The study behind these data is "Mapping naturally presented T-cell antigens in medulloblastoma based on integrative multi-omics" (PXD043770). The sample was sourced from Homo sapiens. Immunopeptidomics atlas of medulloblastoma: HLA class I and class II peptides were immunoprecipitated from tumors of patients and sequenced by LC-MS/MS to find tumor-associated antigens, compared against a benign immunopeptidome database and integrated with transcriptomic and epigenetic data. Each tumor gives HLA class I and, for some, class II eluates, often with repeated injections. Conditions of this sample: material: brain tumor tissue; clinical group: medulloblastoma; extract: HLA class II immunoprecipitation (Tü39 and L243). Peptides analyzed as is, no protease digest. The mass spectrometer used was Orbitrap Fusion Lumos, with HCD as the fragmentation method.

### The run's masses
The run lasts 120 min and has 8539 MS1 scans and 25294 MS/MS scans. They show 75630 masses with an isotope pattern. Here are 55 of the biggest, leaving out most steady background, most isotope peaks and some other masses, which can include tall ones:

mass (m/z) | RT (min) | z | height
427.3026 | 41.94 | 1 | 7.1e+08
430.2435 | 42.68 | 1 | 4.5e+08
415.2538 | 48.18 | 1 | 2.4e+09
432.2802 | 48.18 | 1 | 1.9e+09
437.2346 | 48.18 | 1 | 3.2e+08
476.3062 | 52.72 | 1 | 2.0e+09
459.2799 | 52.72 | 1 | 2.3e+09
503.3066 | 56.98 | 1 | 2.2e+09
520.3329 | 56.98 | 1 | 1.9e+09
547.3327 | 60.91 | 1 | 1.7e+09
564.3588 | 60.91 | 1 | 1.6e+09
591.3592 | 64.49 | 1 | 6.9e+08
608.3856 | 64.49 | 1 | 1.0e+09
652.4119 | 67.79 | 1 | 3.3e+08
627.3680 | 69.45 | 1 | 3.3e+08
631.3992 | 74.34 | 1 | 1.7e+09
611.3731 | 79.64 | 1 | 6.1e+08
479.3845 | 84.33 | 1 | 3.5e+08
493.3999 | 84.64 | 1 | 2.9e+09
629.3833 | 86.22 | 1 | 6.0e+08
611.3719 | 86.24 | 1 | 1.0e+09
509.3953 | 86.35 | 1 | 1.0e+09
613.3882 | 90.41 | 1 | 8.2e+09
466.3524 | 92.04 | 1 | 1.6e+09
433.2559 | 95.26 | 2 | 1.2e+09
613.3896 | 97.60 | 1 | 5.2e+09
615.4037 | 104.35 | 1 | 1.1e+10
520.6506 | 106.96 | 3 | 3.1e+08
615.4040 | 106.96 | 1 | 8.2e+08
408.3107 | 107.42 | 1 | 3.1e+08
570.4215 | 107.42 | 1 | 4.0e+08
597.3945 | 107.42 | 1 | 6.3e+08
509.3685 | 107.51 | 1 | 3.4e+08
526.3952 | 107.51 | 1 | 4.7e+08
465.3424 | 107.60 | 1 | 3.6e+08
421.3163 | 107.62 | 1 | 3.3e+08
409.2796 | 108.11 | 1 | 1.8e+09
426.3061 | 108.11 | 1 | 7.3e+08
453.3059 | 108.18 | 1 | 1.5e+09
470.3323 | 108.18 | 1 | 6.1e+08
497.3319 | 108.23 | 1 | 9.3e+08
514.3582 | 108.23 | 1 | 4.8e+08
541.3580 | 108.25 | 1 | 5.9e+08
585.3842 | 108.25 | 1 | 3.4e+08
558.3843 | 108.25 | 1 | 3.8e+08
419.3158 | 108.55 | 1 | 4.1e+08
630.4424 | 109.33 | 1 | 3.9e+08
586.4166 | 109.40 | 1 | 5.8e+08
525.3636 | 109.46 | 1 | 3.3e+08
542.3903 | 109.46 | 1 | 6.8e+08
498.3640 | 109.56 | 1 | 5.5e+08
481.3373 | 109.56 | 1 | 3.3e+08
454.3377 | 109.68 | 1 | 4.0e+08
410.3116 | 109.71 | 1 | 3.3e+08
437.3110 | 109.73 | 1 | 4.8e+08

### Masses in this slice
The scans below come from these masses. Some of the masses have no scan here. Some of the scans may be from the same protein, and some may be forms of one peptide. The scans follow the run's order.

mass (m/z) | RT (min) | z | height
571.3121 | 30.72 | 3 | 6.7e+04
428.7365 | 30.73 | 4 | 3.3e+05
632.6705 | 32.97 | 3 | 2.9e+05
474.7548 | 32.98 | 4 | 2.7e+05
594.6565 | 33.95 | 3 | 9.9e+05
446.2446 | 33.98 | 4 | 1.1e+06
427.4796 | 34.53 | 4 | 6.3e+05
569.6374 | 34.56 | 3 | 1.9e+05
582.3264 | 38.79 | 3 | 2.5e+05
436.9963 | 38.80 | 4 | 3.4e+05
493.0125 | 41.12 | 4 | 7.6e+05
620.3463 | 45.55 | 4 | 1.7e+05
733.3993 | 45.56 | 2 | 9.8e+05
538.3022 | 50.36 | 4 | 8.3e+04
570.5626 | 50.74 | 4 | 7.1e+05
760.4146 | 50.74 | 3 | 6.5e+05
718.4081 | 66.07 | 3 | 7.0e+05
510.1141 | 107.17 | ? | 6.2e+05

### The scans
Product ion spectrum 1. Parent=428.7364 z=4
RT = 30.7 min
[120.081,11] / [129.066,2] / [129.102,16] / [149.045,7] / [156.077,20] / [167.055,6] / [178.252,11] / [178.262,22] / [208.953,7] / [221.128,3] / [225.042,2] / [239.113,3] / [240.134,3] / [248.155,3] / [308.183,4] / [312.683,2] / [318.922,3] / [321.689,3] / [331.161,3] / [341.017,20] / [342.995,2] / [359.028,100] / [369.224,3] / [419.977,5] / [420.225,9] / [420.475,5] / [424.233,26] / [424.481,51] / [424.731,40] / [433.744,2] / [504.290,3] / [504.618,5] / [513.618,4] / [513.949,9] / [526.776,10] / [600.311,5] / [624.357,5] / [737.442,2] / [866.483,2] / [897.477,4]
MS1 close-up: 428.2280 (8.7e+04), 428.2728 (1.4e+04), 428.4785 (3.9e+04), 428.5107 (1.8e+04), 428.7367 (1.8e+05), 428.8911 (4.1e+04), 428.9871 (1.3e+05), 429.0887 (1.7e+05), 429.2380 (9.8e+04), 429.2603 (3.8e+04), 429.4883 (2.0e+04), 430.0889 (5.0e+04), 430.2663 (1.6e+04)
Annotation:
156.077 y1
624.357 y5
312.683 y5²⁺
737.442 y6
369.224 y6²⁺
866.483 y7
433.744 y7²⁺
526.776 y9²⁺
600.311 y10²⁺
239.113 b2-H2O
248.155 b4-H2O²⁺
321.689 b5-H2O²⁺
424.233 precursor-H2O⁴⁺
424.481 precursor-NH3⁴⁺
120.081 immonium F
424.731 precursor-NH3⁴⁺ 13C
Call: QQKKFGEEIARLQH
Assignment confidence: 90%
From: Programmed cell death 6-interacting protein (PDCD6IP, Q8WUM4)

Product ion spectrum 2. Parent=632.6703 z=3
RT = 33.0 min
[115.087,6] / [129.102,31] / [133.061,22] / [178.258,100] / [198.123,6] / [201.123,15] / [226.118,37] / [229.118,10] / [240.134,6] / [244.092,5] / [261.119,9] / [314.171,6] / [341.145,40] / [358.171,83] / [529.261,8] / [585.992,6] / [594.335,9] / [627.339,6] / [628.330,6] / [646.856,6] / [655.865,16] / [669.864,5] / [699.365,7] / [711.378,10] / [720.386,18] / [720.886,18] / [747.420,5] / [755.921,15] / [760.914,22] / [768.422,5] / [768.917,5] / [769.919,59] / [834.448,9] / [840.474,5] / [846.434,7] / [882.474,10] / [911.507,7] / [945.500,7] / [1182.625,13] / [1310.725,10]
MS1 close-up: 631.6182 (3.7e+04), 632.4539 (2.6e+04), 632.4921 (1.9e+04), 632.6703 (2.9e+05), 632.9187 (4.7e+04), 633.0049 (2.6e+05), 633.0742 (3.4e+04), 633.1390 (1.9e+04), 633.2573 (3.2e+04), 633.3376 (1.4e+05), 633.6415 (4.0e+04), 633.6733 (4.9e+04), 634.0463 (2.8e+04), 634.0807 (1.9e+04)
Annotation:
133.061 y1
261.119 y2
358.171 y3
834.448 y15²⁺
229.118 b2
529.261 b5
628.330 b6
699.365 b7
846.434 b8
945.500 b9
669.864 b12²⁺
720.386 b13²⁺
769.919 b14²⁺
882.474 b16²⁺
244.092 y2-NH3
341.145 y3-NH3
711.378 b13-H2O²⁺
760.914 b14-H2O²⁺
201.123 a2
198.123 internal-PQ-CO
226.118 internal-PQ
720.886 b13²⁺ 13C
Call: VEKGDVAFVKHQTVPQN
Assignment confidence: 99%
From: Serotransferrin (TF, P02787)

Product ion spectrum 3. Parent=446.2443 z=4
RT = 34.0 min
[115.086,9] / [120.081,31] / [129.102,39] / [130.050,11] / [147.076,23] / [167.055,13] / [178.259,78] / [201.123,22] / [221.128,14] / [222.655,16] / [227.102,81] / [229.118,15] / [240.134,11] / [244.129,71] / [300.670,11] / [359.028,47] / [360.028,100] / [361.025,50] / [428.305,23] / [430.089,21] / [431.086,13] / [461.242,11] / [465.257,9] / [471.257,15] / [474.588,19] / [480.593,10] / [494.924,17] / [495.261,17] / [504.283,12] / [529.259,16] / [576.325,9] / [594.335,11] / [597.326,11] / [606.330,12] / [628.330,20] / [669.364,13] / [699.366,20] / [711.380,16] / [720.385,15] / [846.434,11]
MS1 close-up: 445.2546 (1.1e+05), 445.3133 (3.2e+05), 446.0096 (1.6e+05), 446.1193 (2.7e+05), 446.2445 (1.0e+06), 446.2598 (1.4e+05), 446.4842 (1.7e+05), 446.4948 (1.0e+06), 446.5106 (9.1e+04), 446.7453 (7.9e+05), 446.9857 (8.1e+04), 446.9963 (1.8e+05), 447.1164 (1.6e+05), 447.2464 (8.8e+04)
Compared with scan 2, the neutral mass is about 114.04 Da lighter. Shared peaks include that scan's b2, b5, b6, b7, b8 and b13²⁺. Moved by the same mass: scan 2's y2 to 147.076 (y1 here), y3 to 244.129 (y2 here).
Annotation:
147.076 y1
244.129 y2
229.118 b2
529.259 b5
628.330 b6
699.366 b7
846.434 b8
720.385 b13²⁺
480.593 b13³⁺
130.050 y1-NH3
227.102 y2-NH3
711.380 b13-H2O²⁺
201.123 a2
120.081 immonium F
Call: VEKGDVAFVKHQTVPQ
Assignment confidence: 99%
From: Serotransferrin (TF, P02787)

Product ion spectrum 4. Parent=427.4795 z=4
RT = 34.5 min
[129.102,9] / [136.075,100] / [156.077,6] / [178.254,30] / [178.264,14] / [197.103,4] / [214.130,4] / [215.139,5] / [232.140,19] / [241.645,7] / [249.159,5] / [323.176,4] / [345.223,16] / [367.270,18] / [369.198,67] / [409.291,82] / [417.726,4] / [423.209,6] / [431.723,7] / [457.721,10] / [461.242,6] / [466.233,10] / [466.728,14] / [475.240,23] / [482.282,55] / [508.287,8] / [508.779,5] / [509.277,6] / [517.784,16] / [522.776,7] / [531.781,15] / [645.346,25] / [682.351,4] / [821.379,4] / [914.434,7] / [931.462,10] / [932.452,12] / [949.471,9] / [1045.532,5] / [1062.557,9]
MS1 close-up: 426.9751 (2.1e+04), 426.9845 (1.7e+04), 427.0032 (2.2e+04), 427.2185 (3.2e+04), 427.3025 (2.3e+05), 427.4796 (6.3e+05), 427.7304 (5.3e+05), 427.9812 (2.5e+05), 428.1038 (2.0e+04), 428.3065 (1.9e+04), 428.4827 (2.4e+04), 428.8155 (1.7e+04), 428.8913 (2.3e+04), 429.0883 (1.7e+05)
Annotation:
156.077 y1
369.198 y3
482.282 y4
241.645 y4²⁺
645.346 y5
323.176 y5²⁺
431.723 b7²⁺
949.471 b8
475.240 b8²⁺
1062.557 b9
531.781 b9²⁺
682.351 b6-NH3
423.209 b7-NH3²⁺
931.462 b8-H2O
932.452 b8-NH3
466.233 b8-H2O²⁺
466.728 b8-NH3²⁺
1045.532 b9-NH3
522.776 b9-H2O²⁺
214.130 internal-GR
136.075 immonium Y
Call: KERVGEYSLYIGRH
Assignment confidence: 90%
From: Serum amyloid P-component (APCS, P02743)

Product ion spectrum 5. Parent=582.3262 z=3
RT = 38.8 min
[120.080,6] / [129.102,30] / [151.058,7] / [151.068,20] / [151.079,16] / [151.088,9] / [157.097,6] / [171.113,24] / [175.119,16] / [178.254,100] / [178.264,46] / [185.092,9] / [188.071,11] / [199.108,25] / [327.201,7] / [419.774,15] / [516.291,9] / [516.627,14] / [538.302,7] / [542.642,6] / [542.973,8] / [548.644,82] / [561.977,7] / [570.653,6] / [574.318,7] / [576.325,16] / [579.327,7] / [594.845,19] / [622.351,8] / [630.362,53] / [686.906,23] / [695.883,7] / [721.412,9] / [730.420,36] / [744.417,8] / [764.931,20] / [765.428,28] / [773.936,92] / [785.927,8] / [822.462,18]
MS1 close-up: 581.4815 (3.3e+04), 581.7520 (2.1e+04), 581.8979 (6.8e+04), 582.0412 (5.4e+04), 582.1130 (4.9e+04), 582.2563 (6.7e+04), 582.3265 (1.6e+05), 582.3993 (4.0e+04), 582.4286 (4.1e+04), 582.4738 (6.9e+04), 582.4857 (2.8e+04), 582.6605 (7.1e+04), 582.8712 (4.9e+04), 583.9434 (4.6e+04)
Annotation:
175.119 y1
538.302 y9²⁺
594.845 y10²⁺
630.362 y11²⁺
686.906 y12²⁺
730.420 y13²⁺
773.936 y14²⁺
516.291 y14³⁺
822.462 y15²⁺
548.644 y15³⁺
199.108 b2
721.412 b14²⁺
785.927 b15²⁺
764.931 y14-H2O²⁺
765.428 y14-NH3²⁺
171.113 a2
576.325 precursor-H2O³⁺
157.097 internal-PS-CO
185.092 internal-PS
516.627 y14³⁺ 13C
Call: TPSSLALTSASRIRER
Assignment confidence: 99%
From: Centrosomal protein of 170 kDa (CEP170, Q5SW79)

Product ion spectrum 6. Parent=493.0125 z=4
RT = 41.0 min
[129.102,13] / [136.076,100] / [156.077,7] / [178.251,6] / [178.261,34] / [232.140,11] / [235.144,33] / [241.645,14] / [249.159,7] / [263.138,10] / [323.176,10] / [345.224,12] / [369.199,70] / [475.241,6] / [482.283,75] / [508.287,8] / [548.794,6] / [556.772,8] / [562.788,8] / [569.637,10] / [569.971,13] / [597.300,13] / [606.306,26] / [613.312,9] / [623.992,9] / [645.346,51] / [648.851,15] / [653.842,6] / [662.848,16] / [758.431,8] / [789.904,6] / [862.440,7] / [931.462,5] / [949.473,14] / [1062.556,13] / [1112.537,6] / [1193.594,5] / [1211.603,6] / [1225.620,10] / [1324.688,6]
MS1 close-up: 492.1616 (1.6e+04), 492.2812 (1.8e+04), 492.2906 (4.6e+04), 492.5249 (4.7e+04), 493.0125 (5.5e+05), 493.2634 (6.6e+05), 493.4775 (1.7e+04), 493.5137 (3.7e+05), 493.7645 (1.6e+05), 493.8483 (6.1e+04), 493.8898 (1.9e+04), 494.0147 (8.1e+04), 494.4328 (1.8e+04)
Compared with scan 4, the neutral mass is about 262.13 Da heavier. Shared peaks include that scan's y1, y3, y4, y4²⁺, y5 and y5²⁺. Moved by the same mass, divided by the ion's charge: scan 4's b7²⁺ to 562.788 (b9²⁺ here), b8 to 1211.603 (b10 here), b8²⁺ to 606.306 (b10²⁺ here), b9 to 1324.688 (b11 here), b9²⁺ to 662.848 (b11²⁺ here).
Annotation:
156.077 y1
369.199 y3
482.283 y4
241.645 y4²⁺
645.346 y5
323.176 y5²⁺
758.431 y6
789.904 y13²⁺
569.637 y14³⁺
623.992 y15³⁺
263.138 b2
562.788 b9²⁺
1211.603 b10
606.306 b10²⁺
1324.688 b11
662.848 b11²⁺
1193.594 b10-H2O
597.300 b10-H2O²⁺
653.842 b11-H2O²⁺
235.144 a2
136.076 immonium Y
569.971 y14³⁺ 13C
Call: VYKERVGEYSLYIGRH
Assignment confidence: 99%
From: Serum amyloid P-component (APCS, P02743)

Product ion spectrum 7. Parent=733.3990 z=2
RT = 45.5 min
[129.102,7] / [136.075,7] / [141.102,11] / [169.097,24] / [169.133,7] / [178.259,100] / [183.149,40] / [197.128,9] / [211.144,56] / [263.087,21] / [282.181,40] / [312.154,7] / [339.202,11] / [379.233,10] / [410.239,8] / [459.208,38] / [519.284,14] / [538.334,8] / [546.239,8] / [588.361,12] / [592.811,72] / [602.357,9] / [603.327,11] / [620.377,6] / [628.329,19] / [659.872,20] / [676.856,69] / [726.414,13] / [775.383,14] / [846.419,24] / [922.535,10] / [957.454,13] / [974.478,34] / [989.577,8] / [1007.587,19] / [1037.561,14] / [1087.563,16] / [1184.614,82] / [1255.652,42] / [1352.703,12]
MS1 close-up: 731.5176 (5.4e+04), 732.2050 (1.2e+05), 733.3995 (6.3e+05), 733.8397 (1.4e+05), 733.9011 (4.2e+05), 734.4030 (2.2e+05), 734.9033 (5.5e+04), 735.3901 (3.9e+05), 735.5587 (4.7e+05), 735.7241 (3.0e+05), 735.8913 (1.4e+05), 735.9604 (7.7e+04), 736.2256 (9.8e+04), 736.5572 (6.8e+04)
Annotation:
263.087 y2
459.208 y4
546.239 y5
775.383 y7
846.419 y8
974.478 y9
1087.563 y10
1184.614 y11
592.811 y11²⁺
1255.652 y12
628.329 y12²⁺
1352.703 y13
676.856 y13²⁺
211.144 b2
282.181 b3
379.233 b4
620.377 b6
1007.587 b10
602.357 b12²⁺
659.872 b13²⁺
957.454 y9-NH3
989.577 b10-H2O
183.149 a2
141.102 internal-PA-CO
169.097 internal-PA
169.133 internal-PV-CO
197.128 internal-PV
312.154 internal-PVD
339.202 internal-PIQ
410.239 internal-APIQ
538.334 internal-PIQAK
Call: IPAPIQAKTSPVDE
Assignment confidence: 99%
From: Angiotensinogen (AGT, P01019)

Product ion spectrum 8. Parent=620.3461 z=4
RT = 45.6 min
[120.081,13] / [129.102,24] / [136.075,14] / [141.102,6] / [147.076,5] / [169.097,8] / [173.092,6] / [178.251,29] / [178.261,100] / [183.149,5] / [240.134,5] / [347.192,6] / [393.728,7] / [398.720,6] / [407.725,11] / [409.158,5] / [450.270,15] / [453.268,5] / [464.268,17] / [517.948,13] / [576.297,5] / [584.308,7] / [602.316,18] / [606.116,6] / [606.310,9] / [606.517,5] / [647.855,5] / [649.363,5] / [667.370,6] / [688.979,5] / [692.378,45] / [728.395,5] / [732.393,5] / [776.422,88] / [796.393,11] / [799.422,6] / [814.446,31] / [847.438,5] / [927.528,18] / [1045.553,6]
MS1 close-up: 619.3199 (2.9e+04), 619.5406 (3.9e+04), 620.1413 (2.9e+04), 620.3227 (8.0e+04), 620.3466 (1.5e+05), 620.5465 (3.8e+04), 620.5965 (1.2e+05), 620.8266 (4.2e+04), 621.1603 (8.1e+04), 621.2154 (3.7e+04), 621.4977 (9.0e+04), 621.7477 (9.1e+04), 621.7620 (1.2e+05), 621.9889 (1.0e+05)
Annotation:
347.192 y3
1045.553 y10
692.378 y13²⁺
776.422 y15²⁺
517.948 y15³⁺
667.370 b6
814.446 b7
407.725 b7²⁺
927.528 b8
464.268 b8²⁺
649.363 b6-H2O
398.720 b7-H2O²⁺
141.102 internal-PA-CO
169.097 internal-PA
120.081 immonium F
Call: KPKDPTFIPAPIQAKTSPVDEKA
Assignment confidence: 90%
From: Angiotensinogen (AGT, P01019)

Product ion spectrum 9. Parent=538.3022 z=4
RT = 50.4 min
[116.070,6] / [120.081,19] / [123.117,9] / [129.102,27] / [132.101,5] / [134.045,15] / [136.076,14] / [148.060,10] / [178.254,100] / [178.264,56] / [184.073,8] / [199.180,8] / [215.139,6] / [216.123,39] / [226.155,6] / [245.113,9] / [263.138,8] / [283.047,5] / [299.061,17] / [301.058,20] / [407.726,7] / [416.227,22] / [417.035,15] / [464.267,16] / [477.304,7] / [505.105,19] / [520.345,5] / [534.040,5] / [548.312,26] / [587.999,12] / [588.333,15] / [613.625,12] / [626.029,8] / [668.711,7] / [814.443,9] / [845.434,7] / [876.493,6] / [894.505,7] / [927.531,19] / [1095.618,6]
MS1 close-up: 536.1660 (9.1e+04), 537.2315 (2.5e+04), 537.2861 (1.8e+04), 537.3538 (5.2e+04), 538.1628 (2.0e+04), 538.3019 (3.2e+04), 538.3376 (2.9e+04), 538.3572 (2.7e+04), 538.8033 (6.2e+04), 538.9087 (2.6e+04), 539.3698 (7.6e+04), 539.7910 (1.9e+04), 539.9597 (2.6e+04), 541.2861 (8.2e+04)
Against scan 8, the neutral mass is about 328.18 Da lighter. The peaks in common include scan 8's b7, b7²⁺, b8 and b8²⁺.
Annotation:
134.045 y1
845.434 y8
226.155 b2
814.443 b7
407.726 b7²⁺
927.531 b8
464.267 b8²⁺
1095.618 b10
548.312 b10²⁺
534.040 precursor-NH3⁴⁺
120.081 immonium F
Call: KPKDPTFIPAPIQAKTSPVD
Assignment confidence: 90%
From: Angiotensinogen (AGT, P01019)

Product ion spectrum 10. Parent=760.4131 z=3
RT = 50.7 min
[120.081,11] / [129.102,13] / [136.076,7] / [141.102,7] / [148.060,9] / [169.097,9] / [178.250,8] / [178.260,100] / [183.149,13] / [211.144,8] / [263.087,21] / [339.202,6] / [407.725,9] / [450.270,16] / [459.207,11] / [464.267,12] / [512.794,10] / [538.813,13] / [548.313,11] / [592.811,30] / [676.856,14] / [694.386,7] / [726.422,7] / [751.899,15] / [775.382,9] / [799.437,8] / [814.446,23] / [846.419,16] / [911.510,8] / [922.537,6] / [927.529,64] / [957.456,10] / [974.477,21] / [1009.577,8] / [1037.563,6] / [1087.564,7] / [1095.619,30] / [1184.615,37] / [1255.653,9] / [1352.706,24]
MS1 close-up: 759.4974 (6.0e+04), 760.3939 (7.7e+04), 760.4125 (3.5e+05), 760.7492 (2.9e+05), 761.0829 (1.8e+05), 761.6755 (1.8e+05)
Relative to scan 9, the neutral mass is about 129.04 Da heavier. Recurring here: scan 9's b7, b7²⁺, b8, b8²⁺, b10 and b10²⁺. Shifted by that mass: that scan's y1 to 263.087 (y2 here), y8 to 974.477 (y9 here).
Annotation:
148.060 y1
263.087 y2
459.207 y4
775.382 y7
846.419 y8
974.477 y9
1087.564 y10
1184.615 y11
592.811 y11²⁺
1255.653 y12
1352.706 y13
676.856 y13²⁺
814.446 b7
407.725 b7²⁺
927.529 b8
464.267 b8²⁺
512.794 b9²⁺
1095.619 b10
548.313 b10²⁺
957.456 y9-NH3
141.102 internal-PA-CO
169.097 internal-PA
183.149 internal-IP-CO
211.144 internal-IP
339.202 internal-PIQ
120.081 immonium F
Call: KPKDPTFIPAPIQAKTSPVDE
Assignment confidence: 99%
From: Angiotensinogen (AGT, P01019)

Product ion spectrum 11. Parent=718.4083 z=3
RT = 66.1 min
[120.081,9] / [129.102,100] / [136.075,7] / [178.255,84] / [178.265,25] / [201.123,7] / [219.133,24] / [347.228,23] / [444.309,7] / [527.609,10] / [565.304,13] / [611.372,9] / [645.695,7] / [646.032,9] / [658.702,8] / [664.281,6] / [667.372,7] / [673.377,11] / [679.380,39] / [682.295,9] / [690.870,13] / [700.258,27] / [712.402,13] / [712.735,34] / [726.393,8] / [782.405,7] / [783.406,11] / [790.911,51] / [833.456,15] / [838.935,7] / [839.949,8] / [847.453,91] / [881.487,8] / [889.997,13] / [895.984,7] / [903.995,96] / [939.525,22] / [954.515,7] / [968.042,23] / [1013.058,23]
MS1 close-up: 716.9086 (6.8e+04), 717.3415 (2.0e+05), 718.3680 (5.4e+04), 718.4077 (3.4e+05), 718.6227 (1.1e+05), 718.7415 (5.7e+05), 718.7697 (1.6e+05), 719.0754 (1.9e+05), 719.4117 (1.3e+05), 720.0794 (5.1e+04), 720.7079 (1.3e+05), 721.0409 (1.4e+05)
Annotation:
219.133 y2
347.228 y3
939.525 y17²⁺
1013.058 y18²⁺
690.870 b12²⁺
726.393 b13²⁺
790.911 b14²⁺
847.453 b15²⁺
903.995 b16²⁺
968.042 b17²⁺
201.123 y2-H2O
782.405 b14-NH3²⁺
838.935 b15-NH3²⁺
712.402 precursor-H2O³⁺
712.735 precursor-NH3³⁺
120.081 immonium F
Call: KFGEEIARLQHAAELIKTV
Assignment confidence: 90%
From: Programmed cell death 6-interacting protein (PDCD6IP, Q8WUM4)

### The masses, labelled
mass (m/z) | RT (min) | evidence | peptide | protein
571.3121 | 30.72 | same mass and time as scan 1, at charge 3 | QQKKFGEEIARLQH | PDCD6IP
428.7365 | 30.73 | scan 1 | QQKKFGEEIARLQH | PDCD6IP
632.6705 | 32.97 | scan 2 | VEKGDVAFVKHQTVPQN | TF
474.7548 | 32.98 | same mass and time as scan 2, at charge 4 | VEKGDVAFVKHQTVPQN | TF
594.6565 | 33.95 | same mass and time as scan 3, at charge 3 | VEKGDVAFVKHQTVPQ | TF
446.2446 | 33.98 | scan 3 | VEKGDVAFVKHQTVPQ | TF
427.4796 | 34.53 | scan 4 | KERVGEYSLYIGRH | APCS
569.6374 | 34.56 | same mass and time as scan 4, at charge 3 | KERVGEYSLYIGRH | APCS
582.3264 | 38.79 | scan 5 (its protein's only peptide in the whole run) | TPSSLALTSASRIRER | CEP170 (rests on one peptide)
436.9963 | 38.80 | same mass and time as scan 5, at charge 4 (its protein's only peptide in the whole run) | TPSSLALTSASRIRER | CEP170 (rests on one peptide)
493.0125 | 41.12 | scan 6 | VYKERVGEYSLYIGRH | APCS
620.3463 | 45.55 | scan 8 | KPKDPTFIPAPIQAKTSPVDEKA | AGT
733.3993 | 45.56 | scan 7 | IPAPIQAKTSPVDE | AGT
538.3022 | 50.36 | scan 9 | KPKDPTFIPAPIQAKTSPVD | AGT
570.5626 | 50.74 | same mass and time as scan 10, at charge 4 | KPKDPTFIPAPIQAKTSPVDE | AGT
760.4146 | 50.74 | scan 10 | KPKDPTFIPAPIQAKTSPVDE | AGT
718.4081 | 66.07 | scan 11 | KFGEEIARLQHAAELIKTV | PDCD6IP
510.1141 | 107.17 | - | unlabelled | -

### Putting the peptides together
- Scans 1 and 11: 2 peptides of Programmed cell death 6-interacting protein (PDCD6IP, Q8WUM4). These scans cover residues 266-287 of its 868 residues.
- Scans 2 and 3: 2 peptides of Serotransferrin (TF, P02787). These scans cover residues 544-560 of its 698 residues.
- Scans 4 and 6: 2 peptides of Serum amyloid P-component (APCS, P02743). These scans cover residues 82-97 of its 223 residues.
- Scans 7, 8, 9 and 10: 4 peptides of Angiotensinogen (AGT, P01019). These scans cover residues 52-74 of its 476 residues.